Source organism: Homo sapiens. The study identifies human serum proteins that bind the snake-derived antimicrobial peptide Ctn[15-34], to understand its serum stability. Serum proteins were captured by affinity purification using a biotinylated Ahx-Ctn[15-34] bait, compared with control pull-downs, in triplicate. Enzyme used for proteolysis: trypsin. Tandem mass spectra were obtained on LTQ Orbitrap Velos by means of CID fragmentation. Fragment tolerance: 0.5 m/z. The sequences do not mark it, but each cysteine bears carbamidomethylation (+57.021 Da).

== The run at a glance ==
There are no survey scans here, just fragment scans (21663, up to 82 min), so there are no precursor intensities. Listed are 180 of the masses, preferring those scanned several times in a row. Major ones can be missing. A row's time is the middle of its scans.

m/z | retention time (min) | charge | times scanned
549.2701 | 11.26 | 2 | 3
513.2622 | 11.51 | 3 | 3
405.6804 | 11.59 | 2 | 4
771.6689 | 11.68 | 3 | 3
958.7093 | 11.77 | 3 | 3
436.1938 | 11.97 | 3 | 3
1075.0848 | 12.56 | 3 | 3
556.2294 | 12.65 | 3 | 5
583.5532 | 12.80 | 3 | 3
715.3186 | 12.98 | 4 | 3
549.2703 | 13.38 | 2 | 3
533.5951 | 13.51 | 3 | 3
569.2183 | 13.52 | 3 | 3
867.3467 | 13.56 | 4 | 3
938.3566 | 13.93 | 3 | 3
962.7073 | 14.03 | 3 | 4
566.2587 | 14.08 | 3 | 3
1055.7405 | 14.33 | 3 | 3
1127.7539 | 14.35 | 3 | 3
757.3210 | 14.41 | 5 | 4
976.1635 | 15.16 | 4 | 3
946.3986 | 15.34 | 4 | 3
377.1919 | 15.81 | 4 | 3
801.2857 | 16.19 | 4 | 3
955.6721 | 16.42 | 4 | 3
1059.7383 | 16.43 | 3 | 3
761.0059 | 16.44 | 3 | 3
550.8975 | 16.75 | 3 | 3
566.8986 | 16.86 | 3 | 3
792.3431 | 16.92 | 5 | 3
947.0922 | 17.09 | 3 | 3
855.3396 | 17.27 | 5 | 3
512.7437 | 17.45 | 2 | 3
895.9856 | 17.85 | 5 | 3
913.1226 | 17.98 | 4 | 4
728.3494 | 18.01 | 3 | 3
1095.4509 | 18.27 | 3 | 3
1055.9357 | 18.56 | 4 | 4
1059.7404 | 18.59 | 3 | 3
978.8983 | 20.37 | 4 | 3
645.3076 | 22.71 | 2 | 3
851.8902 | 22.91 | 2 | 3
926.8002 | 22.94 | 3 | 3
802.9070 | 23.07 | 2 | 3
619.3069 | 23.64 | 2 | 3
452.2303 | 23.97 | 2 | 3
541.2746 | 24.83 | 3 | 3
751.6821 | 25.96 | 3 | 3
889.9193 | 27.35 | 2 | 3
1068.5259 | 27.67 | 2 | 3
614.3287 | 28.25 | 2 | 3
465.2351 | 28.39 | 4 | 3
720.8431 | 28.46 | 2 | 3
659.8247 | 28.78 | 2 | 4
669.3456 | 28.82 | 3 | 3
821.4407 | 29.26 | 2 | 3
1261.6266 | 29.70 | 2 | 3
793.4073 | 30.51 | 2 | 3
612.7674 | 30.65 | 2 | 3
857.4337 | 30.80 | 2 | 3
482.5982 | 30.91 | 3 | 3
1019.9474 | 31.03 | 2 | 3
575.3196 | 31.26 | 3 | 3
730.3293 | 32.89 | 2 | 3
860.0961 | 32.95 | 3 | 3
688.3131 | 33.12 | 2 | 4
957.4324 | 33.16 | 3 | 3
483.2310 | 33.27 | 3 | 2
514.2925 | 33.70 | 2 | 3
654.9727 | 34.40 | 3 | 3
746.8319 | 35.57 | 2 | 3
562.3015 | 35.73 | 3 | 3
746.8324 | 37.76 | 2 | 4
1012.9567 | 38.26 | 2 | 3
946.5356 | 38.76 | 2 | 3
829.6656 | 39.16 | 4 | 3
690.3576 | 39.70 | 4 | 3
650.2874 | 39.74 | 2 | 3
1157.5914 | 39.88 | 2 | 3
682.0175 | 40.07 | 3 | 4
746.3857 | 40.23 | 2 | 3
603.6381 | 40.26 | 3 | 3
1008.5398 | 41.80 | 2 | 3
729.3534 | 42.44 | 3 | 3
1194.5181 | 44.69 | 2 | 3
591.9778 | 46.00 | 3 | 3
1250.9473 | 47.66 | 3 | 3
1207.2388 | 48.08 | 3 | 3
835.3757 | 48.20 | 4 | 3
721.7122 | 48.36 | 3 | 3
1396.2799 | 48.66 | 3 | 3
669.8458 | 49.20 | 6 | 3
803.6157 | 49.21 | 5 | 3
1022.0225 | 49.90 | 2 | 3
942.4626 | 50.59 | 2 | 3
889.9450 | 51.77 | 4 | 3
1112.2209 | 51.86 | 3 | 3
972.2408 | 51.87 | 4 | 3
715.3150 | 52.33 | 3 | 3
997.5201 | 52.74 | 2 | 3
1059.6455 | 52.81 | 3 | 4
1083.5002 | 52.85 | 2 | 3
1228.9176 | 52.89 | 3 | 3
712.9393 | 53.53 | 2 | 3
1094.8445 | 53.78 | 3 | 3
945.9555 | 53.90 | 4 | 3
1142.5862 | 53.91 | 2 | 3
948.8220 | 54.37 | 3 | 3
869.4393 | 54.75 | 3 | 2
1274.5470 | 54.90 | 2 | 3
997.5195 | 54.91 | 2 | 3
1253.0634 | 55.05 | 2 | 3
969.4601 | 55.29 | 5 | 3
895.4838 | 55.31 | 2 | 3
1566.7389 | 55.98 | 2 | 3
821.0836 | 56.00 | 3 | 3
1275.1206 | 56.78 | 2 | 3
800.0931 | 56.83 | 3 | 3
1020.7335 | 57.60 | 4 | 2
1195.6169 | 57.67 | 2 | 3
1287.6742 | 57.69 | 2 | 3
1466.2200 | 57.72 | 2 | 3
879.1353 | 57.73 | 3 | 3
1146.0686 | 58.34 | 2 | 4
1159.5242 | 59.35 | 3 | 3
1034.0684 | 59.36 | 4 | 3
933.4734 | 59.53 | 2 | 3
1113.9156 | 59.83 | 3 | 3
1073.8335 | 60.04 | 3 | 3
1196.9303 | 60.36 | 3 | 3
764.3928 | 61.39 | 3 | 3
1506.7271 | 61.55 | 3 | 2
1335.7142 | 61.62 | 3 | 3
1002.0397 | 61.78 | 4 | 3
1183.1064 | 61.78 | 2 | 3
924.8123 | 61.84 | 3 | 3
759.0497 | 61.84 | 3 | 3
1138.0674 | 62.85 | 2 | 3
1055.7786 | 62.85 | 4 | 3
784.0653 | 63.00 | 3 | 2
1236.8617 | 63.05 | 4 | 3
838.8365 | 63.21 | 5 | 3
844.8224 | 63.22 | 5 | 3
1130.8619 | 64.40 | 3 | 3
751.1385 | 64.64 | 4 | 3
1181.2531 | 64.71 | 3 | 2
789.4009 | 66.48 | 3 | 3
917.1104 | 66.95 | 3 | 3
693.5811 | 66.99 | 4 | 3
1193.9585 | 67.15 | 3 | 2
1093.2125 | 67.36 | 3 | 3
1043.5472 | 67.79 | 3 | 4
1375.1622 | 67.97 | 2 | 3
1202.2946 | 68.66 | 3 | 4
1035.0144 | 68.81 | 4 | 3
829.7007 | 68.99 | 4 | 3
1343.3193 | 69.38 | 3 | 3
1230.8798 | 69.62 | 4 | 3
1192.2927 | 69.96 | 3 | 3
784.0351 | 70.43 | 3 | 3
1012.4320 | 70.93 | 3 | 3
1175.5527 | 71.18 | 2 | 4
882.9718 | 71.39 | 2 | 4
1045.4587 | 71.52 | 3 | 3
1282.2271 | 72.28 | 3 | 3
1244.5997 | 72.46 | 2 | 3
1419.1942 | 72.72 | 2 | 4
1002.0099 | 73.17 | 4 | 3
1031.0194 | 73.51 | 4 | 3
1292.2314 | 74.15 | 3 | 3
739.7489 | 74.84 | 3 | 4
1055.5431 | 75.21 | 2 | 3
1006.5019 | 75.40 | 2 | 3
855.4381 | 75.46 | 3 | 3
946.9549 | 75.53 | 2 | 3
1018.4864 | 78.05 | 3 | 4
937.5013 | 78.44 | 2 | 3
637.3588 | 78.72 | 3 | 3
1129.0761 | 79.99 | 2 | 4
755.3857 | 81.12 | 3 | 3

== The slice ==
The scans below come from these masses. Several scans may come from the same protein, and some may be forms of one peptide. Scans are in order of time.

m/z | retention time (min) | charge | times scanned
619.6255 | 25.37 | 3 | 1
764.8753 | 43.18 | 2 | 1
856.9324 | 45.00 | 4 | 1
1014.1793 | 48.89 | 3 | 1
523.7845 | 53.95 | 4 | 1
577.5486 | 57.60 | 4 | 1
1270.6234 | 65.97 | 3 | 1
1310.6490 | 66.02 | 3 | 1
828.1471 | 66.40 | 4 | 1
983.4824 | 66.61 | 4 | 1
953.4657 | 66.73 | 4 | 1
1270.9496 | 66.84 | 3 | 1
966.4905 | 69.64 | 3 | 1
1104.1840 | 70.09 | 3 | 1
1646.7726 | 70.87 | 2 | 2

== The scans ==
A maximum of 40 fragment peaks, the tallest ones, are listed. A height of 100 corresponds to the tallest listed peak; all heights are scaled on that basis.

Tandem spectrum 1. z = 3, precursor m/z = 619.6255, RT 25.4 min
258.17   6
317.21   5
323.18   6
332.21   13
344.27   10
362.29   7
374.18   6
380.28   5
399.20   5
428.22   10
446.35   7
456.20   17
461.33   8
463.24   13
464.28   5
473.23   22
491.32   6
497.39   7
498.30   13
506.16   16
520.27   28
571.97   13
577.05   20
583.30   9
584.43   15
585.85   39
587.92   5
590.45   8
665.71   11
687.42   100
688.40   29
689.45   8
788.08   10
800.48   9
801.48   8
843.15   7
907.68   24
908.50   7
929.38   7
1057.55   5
Annotated peaks:
y6++: 344.27
b4: 399.20
y4: 461.33
b11-H2O++: 577.05
y10-H2O++: 584.43
b11++: 585.85
y5: 590.45
y12++: 665.71
y6: 687.42
y6 isotope: 688.40
y7: 800.48
y15++: 843.15
b9: 929.38
b10: 1057.55
Peptide matches:
- ATED[-18.0106]EGSEQKIPEATNR [very weak, 25%]
- ATE[-18.0106]DEGSEQKIPEATNR [very weak, 20%]
- AT[-18.0106]EDEGSEQKIPEATNR [very weak, 15%]
- ATEDEGSE[-18.0106]QKIPEATNR [very weak, 15%]
The doubt is over which residue is modified.

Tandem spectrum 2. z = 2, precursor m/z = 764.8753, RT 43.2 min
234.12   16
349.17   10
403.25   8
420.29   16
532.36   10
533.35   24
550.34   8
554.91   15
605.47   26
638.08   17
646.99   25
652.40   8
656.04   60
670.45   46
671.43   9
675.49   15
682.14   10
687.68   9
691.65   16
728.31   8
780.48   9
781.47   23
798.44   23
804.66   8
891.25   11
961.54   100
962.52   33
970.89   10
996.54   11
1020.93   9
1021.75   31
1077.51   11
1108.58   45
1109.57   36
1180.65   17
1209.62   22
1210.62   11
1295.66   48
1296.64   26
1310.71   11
Annotated peaks:
y2: 234.12
y3: 349.17
y4: 420.29
y5: 533.35
b5-H2O: 550.34
y9++: 554.91
y10++: 605.47
y11-H2O++: 646.99
y6-H2O: 652.40
y11++: 656.04
y6: 670.45
y6 isotope: 671.43
y12++: 691.65
y7-H2O: 780.48
y7-NH3: 781.47
y7: 798.44
y8: 961.54
y8 isotope: 962.52
b8: 996.54
y9: 1108.58
b10: 1180.65
y10: 1209.62
y10 isotope: 1210.62
b11: 1295.66
b11 isotope: 1296.64
y11: 1310.71
Peptide matches:
- FATTFYQHLADSK [very strong, 99%]

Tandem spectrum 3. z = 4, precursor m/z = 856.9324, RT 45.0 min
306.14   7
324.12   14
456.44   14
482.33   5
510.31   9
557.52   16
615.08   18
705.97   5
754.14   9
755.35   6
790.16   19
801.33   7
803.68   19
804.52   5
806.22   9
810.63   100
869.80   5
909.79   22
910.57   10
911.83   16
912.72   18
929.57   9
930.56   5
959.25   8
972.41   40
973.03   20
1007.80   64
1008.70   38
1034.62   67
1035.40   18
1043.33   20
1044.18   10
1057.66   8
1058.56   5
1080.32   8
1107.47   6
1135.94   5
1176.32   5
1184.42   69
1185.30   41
Annotated peaks:
b3-H2O: 306.14
b3: 324.12
y8++ or b7-H2O++: 456.44
a4: 482.33
b4: 510.31
y10++: 557.52
y11++: 615.08
b12++: 705.97
y13++: 754.14
y22+++: 790.16
b6: 801.33
y14++: 803.68
y16++: 909.79
y8: 911.83
b7: 929.57
b7 isotope: 930.56
y17++: 959.25
y26+++: 972.41
y18++: 1007.80
y27+++: 1034.62
y19++: 1043.33
b8: 1057.66
b8 isotope: 1058.56
y28+++: 1080.32
y21++: 1135.94
y22++: 1184.42
Peptide matches:
- SVHWYQQKPGQAPVLVVYDDSDRPSGIPER isolated at M+1 [weak, 50%]
- SVHWYQQKPGQ[+0.9840]APVLVVYDDSDRPSGIPER [very weak, 20%]
- SVHWYQQ[+0.9840]KPGQAPVLVVYDDSDRPSGIPER [very weak, 10%]

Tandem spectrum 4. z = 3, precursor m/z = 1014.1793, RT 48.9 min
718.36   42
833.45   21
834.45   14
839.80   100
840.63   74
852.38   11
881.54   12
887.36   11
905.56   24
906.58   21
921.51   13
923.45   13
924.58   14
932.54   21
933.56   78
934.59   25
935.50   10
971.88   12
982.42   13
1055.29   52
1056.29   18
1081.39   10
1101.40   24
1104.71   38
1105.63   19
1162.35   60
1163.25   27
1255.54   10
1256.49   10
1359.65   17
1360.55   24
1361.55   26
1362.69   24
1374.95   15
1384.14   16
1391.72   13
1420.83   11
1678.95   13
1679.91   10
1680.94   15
Annotated peaks:
y6: 718.36
y7: 833.45
y8: 932.54
b9: 933.56
b9 isotope: 934.59
b19++: 1055.29
b21++: 1162.35
b23++: 1255.54
y12: 1361.55
y12 isotope: 1362.69
b25-H2O++: 1374.95
b25++: 1384.14
Peptide matches:
- YVRPGGGFVPNFQLFEKGDVN[+0.9840]GEKEQK [strong, 90%]

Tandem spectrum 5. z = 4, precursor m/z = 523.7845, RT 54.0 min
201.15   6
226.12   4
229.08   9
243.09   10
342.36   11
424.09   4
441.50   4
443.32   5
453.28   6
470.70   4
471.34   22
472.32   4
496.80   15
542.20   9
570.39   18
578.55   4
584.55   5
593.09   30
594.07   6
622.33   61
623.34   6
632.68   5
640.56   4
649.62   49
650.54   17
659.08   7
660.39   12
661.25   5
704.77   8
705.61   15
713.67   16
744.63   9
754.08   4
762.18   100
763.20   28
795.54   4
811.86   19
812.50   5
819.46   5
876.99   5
Annotated peaks:
y2-H2O: 226.12
b4++: 229.08
b6++ or b3: 342.36
b5 or y9++: 570.39
y12++: 705.61
y13++: 762.18
y7-NH3: 812.50
Peptide matches:
- RGQDLLGNVYFFDIPLPK [weak, 50%]
- IEPMRETSLNGTIFTVRK [very weak, 10%]
Different peptides fit this precursor.

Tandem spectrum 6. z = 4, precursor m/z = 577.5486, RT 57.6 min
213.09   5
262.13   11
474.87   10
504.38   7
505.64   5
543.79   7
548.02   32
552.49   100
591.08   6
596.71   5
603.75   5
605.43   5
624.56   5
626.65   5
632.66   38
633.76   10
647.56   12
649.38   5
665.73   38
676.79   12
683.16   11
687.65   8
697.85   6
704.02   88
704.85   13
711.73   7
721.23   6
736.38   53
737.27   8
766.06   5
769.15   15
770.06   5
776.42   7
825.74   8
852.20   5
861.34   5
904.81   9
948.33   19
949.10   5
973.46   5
Annotated peaks: no assignments
Peptide matches: unassigned

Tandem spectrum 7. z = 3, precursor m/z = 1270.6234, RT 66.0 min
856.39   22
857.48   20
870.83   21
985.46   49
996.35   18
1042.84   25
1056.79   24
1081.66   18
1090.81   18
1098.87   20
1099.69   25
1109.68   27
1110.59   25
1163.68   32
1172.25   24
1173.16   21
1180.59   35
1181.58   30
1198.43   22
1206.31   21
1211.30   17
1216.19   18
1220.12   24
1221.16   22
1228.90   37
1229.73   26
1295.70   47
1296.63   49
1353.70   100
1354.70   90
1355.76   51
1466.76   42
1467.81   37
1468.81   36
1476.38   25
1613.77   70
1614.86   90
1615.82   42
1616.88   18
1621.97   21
Annotated peaks:
y8: 856.39
b15++: 870.83
b17++: 985.46
b8: 996.35
y10: 1056.79
y29+++ or a9: 1081.66
b19++: 1098.87
b9: 1109.68
b10: 1180.59
b10 isotope: 1181.58
b21-H2O++: 1220.12
b21++: 1228.90
b11: 1295.70
y13: 1353.70
y13 isotope: 1354.70
y14: 1466.76
y14 isotope: 1467.81
y27++: 1476.38
y15: 1613.77
y29++: 1621.97
Peptide matches:
- FATTFYQHLADSKN[+0.9840]DNDNIFLSPLSISTAFAMTK [weak, 40%]
- FATTFYQHLADSKNDNDNIFLSPLSISTAFAMTK isolated at M+1 [very weak, 15%]
- FATTFYQHLADSKNDN[+0.9840]DNIFLSPLSISTAFAMTK [very weak, 15%]
- FATTFYQ[+0.9840]HLADSKNDNDNIFLSPLSISTAFAMTK [very weak, 10%]

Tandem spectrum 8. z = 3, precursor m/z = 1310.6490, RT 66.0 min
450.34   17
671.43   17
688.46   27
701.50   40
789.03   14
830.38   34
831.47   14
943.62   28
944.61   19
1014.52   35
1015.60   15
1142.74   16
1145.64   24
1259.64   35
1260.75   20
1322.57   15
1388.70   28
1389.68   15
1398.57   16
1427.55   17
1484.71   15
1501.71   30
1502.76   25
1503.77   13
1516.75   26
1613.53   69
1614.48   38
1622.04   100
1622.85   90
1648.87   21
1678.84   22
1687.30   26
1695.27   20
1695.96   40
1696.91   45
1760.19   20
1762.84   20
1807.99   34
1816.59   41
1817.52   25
Annotated peaks:
y4: 450.34
b7-NH3: 671.43
b7: 688.46
y6: 701.50
y7: 830.38
y7 isotope: 831.47
y8: 943.62
y8 isotope: 944.61
y9: 1014.52
y9 isotope: 1015.60
y10: 1145.64
y11: 1259.64
y11 isotope: 1260.75
y12: 1388.70
y12 isotope: 1389.68
y13-NH3: 1484.71
y13: 1501.71
y13 isotope: 1502.76
y26++: 1516.75
y28++: 1622.04
y14: 1648.87
y29++: 1695.27
y15: 1762.84
y32++: 1816.59
Peptide matches:
- NAIGGKFPLYNLGFGNNLNYNFLENMALENHGFAR [strong, 90%]

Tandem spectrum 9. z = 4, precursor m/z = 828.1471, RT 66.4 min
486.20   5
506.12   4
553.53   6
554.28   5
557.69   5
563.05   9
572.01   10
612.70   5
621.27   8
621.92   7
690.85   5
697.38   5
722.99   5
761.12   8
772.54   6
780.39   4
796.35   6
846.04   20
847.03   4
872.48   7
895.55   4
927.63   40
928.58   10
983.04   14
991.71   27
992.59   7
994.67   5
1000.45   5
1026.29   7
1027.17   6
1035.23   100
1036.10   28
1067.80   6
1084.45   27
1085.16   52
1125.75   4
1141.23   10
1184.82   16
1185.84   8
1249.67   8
Annotated peaks:
b5: 554.28
b10++: 572.01
b11++: 621.27
b6-NH3: 697.38
y13++: 772.54
b7-NH3: 796.35
y14++: 846.04
y15++: 927.63
y16++: 991.71
y17++: 1035.23
y18++: 1084.45
y19++: 1141.23
y20++: 1184.82
Peptide matches:
- QAKEPCVESLVSQYFQTVTDYGKDLM[+15.9949]EK [strong, 90%]

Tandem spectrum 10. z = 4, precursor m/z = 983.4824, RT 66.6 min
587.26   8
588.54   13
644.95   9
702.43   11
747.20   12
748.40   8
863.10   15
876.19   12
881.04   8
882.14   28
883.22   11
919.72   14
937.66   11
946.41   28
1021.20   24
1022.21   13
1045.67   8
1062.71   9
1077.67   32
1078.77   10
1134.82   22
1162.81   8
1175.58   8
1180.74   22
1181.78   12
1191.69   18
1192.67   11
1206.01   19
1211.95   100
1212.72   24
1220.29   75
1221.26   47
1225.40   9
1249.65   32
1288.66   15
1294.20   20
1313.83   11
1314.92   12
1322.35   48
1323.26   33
Annotated peaks:
y5: 587.26
b11++: 588.54
b12++: 644.95
y6: 702.43
b14++: 747.20
y22+++: 863.10
y24+++: 919.72
b18++: 946.41
y17++: 1021.20
y18++: 1077.67
y19++: 1134.82
b11: 1175.58
y20++: 1191.69
y32+++: 1211.95
y21++: 1220.29
y33+++: 1249.65
b12: 1288.66
y23++: 1322.35
Peptide matches:
- NAIGGKFPLYNLGFGNNLNYNFLENMALEN[+0.9840]HGFAR [weak, 45%]
- NAIGGKFPLYNLGFGNNLN[+0.9840]YNFLENMALENHGFAR [very weak, 10%]
- NAIGGKFPLYNLGFGNNLNYN[+0.9840]FLENMALENHGFAR [very weak, 10%]
- NAIGGKFPLYNLGFGNNLNYNFLEN[+0.9840]MALENHGFAR [very weak, 10%]
The doubt is over which residue is modified.

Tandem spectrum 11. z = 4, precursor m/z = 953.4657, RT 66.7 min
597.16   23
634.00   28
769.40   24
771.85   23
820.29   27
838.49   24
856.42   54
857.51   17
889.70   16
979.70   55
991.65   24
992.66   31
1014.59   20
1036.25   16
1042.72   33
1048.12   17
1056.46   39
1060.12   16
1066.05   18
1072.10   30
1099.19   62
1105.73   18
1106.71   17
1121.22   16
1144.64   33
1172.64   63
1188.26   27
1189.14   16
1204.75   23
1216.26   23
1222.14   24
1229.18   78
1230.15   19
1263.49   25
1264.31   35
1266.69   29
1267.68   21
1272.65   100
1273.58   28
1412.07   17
Annotated peaks:
y5: 597.16
y12++: 634.00
y7: 769.40
y8-H2O: 838.49
y8: 856.42
y8 isotope: 857.51
b27+++: 1014.59
y19++: 1036.25
b18++: 1042.72
y10: 1056.46
b29+++: 1072.10
b19++: 1099.19
b30+++: 1121.22
b31+++: 1144.64
b20++: 1172.64
b21++: 1229.18
y12: 1266.69
y12 isotope: 1267.68
b22++: 1272.65
Peptide matches:
- FATTFYQHLADSKNDNDN[+0.9840]IFLSPLSISTAFAMTK isolated at M+1 [weak, 45%]
- FATTFYQHLADSKN[+0.9840]DNDNIFLSPLSISTAFAMTK isolated at M+1 [weak, 40%]

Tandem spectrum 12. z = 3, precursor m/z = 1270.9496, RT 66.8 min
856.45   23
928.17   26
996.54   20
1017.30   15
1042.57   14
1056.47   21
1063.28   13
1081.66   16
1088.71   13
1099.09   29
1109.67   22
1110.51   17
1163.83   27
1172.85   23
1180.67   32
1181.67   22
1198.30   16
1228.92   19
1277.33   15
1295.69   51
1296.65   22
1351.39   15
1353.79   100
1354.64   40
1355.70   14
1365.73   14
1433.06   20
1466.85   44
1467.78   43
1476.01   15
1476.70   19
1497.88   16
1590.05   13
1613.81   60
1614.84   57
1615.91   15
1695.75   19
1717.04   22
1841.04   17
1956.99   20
Annotated peaks:
y8: 856.45
b16++: 928.17
b8: 996.54
b18++: 1042.57
y10: 1056.47
a9 or y29+++: 1081.66
b19++: 1099.09
b9: 1109.67
b9 isotope: 1110.51
b20-H2O++: 1163.83
b20++: 1172.85
b10: 1180.67
b10 isotope: 1181.67
y32+++: 1198.30
b11: 1295.69
b11 isotope: 1296.65
y25++: 1351.39
y13: 1353.79
y13 isotope: 1354.64
b12-NH3: 1365.73
y14: 1466.85
y14 isotope: 1467.78
y27++: 1476.70
y15: 1613.81
y15 isotope: 1614.84
y30++: 1695.75
y17: 1841.04
Peptide matches:
- FATTFYQHLADSKNDN[+0.9840]DNIFLSPLSISTAFAMTK isolated at M+1 [very weak, 35%]
- FATTFYQHLADSKN[+0.9840]DNDNIFLSPLSISTAFAMTK isolated at M+1 [very weak, 35%]

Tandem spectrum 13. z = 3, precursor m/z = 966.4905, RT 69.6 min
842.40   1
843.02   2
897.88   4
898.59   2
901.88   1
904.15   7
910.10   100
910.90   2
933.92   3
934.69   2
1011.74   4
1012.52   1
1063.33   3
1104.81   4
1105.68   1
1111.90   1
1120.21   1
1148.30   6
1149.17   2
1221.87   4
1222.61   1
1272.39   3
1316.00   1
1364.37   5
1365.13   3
Annotated peaks:
y24+++: 910.10
y18++: 1011.74
y19++: 1104.81
y20++: 1148.30
y21++: 1221.87
y22++: 1272.39
y24++: 1364.37
Peptide matches:
- AVPSTFSWLDTVTVTQDGLSMMINRK [strong, 90%]

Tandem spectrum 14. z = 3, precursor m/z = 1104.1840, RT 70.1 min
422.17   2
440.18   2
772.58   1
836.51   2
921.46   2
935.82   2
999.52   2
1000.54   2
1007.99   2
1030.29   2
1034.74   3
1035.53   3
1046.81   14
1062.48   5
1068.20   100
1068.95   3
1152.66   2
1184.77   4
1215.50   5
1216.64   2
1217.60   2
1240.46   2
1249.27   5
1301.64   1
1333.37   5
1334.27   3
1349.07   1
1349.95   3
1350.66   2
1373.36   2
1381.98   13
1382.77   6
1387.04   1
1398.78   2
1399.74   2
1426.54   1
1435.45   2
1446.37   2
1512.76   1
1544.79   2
Annotated peaks:
b4-NH3: 440.18
y7: 836.51
y8: 999.52
y10: 1215.50
y10 isotope: 1216.64
y13: 1544.79
Peptide matches:
- QAKEPCVESLVSQYFQ[+0.9840]TVTDYGKDLM[+15.9949]EK [weak, 40%]
- Q[+0.9840]AKEPCVESLVSQYFQTVTDYGKDLM[+15.9949]EK [very weak, 25%]
- QAKEPCVESLVSQ[+0.9840]YFQTVTDYGKDLM[+15.9949]EK [very weak, 15%]
- QAKEPCVESLVSQYFQTVTDYGKDLM[+15.9949]EK isolated at M+1 [very weak, 5%]

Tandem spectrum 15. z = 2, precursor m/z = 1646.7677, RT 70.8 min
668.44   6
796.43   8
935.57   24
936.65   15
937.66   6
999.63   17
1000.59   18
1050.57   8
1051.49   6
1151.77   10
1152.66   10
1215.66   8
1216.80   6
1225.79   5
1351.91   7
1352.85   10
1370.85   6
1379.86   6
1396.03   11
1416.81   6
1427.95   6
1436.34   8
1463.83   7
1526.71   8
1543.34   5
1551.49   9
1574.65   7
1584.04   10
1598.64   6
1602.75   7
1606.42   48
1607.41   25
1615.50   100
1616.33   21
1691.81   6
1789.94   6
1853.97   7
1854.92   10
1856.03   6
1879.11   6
Annotated peaks:
b7: 796.43
y8: 999.63
y10: 1215.66
y10 isotope: 1216.80
y13-NH3: 1526.71
b14: 1602.75
y15: 1853.97
Peptide matches:
- [-17.0265]-QAKEPCVESLVSQYFQTVTDYGKDLM[+15.9949]EK [weak, 60%]

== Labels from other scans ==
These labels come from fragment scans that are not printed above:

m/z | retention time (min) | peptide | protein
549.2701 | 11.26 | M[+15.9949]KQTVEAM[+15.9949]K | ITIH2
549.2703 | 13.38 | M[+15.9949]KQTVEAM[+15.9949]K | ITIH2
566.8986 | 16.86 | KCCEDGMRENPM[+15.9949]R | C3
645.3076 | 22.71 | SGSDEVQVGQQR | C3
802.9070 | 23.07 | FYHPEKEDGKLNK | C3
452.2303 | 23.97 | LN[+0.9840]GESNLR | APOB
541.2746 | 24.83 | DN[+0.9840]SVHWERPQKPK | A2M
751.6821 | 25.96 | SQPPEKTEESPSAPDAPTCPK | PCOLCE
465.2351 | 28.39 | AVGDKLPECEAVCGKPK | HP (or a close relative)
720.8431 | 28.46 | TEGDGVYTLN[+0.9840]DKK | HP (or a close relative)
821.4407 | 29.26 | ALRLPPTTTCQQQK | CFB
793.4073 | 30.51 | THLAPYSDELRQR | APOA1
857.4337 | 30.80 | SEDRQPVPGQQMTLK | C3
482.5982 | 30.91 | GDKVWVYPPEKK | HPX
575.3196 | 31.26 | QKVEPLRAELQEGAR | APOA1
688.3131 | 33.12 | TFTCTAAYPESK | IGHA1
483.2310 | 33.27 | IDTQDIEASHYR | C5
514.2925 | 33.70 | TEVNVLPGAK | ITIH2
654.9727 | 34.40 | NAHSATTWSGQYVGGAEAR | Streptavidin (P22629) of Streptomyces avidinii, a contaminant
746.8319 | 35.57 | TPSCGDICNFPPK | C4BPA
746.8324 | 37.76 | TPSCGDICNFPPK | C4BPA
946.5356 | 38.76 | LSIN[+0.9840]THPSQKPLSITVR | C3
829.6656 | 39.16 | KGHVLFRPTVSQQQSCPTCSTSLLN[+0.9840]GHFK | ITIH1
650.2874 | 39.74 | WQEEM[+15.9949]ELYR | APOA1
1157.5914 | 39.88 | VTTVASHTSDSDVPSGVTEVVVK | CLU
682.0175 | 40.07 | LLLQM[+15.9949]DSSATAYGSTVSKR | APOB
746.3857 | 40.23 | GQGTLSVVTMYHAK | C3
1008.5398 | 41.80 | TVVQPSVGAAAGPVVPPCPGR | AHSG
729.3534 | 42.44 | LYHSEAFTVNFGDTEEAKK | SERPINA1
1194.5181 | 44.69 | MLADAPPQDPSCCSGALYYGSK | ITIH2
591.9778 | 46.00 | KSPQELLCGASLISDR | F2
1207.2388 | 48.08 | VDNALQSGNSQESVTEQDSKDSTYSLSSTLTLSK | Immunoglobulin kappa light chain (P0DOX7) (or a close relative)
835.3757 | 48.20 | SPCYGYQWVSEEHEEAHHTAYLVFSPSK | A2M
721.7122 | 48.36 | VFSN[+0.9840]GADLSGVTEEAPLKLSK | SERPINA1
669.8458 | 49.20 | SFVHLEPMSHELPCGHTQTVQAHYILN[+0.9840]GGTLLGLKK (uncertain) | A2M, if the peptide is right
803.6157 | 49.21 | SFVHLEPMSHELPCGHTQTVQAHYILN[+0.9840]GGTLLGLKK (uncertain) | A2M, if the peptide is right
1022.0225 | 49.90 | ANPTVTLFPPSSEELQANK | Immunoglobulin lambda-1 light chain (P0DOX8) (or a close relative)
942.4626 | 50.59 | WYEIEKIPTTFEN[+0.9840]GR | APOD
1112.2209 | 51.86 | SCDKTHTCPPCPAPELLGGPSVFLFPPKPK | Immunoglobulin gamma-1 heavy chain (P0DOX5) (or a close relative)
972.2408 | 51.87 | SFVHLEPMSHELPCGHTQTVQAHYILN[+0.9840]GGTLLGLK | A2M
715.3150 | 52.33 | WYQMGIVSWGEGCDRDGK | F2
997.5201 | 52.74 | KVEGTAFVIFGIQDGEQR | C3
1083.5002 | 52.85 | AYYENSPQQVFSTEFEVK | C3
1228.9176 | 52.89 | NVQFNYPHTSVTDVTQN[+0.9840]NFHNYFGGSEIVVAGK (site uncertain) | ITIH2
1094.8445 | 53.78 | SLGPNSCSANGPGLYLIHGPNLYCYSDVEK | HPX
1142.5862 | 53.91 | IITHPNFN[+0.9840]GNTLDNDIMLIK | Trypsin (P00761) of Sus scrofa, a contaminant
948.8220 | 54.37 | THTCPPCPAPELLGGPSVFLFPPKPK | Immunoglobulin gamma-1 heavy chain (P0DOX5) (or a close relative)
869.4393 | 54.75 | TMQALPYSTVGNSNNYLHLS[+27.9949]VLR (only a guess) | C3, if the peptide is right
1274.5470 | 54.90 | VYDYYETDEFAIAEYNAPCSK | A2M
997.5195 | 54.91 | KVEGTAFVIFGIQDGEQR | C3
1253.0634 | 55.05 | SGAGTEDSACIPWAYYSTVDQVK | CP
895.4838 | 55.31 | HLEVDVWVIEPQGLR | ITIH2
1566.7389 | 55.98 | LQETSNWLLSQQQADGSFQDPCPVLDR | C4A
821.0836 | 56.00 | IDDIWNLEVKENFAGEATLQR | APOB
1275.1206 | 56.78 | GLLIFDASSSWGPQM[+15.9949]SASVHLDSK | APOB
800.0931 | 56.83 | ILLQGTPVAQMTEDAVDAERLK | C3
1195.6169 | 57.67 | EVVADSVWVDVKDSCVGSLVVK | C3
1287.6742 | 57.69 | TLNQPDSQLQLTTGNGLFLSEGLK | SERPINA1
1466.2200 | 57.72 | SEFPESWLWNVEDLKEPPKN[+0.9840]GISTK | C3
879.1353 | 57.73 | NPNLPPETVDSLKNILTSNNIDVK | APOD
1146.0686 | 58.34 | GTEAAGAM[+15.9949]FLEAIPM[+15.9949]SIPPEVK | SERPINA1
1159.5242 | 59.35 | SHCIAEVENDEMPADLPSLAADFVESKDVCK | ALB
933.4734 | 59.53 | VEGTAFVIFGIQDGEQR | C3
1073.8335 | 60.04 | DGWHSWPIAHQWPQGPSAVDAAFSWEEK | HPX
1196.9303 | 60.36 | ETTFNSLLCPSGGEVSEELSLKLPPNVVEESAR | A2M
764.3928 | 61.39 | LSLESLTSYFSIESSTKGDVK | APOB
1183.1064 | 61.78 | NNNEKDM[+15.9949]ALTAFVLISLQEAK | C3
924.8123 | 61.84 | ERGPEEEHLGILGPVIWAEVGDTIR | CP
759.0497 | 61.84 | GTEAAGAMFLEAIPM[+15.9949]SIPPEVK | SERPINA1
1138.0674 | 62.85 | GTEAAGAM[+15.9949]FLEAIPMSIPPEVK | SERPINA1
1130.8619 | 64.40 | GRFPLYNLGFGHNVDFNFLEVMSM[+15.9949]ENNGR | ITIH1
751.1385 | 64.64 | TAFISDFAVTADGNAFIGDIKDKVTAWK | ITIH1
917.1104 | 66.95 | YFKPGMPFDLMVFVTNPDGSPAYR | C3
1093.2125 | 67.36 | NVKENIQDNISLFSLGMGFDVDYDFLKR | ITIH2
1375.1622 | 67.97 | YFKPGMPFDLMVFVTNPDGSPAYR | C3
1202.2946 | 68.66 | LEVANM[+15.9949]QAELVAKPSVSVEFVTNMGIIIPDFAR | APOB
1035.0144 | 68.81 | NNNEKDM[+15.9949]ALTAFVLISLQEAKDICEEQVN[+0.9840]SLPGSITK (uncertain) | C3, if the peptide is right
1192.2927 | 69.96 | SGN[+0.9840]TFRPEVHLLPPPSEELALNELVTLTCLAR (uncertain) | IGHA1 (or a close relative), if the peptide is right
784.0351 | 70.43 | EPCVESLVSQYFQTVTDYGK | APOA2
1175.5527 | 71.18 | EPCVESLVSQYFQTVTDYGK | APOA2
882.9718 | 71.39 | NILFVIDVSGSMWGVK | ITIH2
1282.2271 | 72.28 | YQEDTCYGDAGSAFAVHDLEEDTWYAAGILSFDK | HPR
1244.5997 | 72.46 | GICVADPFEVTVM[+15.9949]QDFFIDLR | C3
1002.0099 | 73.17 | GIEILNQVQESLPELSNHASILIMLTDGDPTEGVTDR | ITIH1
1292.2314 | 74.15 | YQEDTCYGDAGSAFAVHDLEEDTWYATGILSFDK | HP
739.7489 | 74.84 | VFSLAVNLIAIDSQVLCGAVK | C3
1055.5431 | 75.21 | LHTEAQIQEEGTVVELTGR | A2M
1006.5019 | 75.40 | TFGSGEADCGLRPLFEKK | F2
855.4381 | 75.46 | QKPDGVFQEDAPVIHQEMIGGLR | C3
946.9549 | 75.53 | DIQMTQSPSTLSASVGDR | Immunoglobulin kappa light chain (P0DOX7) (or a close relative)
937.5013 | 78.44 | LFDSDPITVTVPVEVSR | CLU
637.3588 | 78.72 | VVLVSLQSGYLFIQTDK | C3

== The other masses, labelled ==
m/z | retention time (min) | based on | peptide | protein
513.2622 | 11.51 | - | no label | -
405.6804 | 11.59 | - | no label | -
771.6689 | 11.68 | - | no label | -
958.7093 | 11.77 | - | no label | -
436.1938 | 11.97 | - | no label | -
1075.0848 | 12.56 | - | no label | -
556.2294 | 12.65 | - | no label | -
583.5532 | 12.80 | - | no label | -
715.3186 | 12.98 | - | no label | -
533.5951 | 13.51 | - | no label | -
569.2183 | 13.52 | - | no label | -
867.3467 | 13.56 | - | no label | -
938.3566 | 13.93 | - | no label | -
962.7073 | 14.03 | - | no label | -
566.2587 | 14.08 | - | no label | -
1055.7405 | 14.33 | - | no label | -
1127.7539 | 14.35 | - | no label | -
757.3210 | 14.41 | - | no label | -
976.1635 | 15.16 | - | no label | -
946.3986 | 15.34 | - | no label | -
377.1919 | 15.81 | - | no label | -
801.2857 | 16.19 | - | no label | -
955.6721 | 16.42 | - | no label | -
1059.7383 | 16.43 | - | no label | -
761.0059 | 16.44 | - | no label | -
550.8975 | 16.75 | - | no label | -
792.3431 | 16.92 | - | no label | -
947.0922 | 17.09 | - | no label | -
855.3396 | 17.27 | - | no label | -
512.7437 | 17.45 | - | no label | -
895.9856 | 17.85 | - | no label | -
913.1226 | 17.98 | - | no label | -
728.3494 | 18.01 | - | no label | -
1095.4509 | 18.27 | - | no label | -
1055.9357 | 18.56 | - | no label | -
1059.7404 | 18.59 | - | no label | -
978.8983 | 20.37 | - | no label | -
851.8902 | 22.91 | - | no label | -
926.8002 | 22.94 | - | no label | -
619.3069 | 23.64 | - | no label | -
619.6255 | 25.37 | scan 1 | ATED[-18.0106]EGSEQKIPEATNR (only a guess) | SERPINC1, if the peptide is right
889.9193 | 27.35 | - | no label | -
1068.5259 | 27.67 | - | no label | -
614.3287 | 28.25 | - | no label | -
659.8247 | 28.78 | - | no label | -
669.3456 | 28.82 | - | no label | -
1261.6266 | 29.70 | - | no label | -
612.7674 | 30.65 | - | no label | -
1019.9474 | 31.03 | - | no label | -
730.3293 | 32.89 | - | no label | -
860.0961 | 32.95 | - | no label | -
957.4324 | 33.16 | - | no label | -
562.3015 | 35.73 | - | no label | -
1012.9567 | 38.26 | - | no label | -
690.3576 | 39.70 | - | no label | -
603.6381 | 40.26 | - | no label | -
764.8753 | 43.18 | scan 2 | FATTFYQHLADSK | SERPINC1
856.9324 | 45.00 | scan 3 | SVHWYQQKPGQAPVLVVYDDSDRPSGIPER isolated at M+1 (uncertain) | IGLV3-21, if the peptide is right
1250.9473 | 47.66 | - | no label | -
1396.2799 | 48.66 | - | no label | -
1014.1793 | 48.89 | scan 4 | YVRPGGGFVPNFQLFEKGDVN[+0.9840]GEKEQK | GPX3
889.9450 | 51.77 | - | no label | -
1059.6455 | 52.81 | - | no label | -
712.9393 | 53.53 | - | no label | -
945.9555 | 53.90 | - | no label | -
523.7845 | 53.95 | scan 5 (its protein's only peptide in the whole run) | RGQDLLGNVYFFDIPLPK (only a guess) | DDX60L, if the peptide is right (rests on one peptide)
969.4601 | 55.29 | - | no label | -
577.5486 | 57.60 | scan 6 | no label | -
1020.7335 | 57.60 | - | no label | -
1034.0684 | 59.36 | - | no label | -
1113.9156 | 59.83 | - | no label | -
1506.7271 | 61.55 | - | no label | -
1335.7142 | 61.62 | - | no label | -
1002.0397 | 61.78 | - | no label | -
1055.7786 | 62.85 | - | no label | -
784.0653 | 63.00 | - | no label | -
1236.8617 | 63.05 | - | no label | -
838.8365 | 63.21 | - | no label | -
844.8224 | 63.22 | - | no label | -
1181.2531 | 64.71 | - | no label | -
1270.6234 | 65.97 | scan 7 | FATTFYQHLADSKN[+0.9840]DNDNIFLSPLSISTAFAMTK (only a guess) | SERPINC1, if the peptide is right
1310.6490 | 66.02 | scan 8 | NAIGGKFPLYNLGFGNNLNYNFLENMALENHGFAR | ITIH3
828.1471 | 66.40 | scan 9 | QAKEPCVESLVSQYFQTVTDYGKDLM[+15.9949]EK | APOA2
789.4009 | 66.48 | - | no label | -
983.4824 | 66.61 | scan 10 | NAIGGKFPLYNLGFGNNLNYNFLENMALEN[+0.9840]HGFAR (only a guess) | ITIH3, if the peptide is right
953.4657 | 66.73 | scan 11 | FATTFYQHLADSKNDNDN[+0.9840]IFLSPLSISTAFAMTK isolated at M+1 (uncertain) | SERPINC1
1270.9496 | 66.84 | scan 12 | FATTFYQHLADSKNDN[+0.9840]DNIFLSPLSISTAFAMTK isolated at M+1 (only a guess) | SERPINC1, if the peptide is right
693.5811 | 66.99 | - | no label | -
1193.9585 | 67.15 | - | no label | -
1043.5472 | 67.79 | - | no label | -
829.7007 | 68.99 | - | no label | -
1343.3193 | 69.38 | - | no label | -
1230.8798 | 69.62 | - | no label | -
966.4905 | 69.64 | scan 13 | AVPSTFSWLDTVTVTQDGLSMMINRK | ITIH3
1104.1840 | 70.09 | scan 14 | QAKEPCVESLVSQYFQ[+0.9840]TVTDYGKDLM[+15.9949]EK (only a guess) | APOA2, if the peptide is right
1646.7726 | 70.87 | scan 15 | [-17.0265]-QAKEPCVESLVSQYFQTVTDYGKDLM[+15.9949]EK (uncertain) | APOA2, if the peptide is right
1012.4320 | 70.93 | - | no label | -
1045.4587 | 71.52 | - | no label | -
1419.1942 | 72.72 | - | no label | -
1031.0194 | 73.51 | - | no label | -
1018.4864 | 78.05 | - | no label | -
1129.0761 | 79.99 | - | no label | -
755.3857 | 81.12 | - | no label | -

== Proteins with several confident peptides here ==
- Scans 2 and 11: 2 peptides of Antithrombin-III (SERPINC1, P01008). These scans cover residues 90-123 of its 464 residues. Scans 1, 7 and 12 may belong here too.
- Scans 8 and 13: 2 peptides of Inter-alpha-trypsin inhibitor heavy chain H3 (ITIH3, Q06033). These scans cover residues 414-448 and 737-762 of its 890 residues. Scan 10 may belong here too.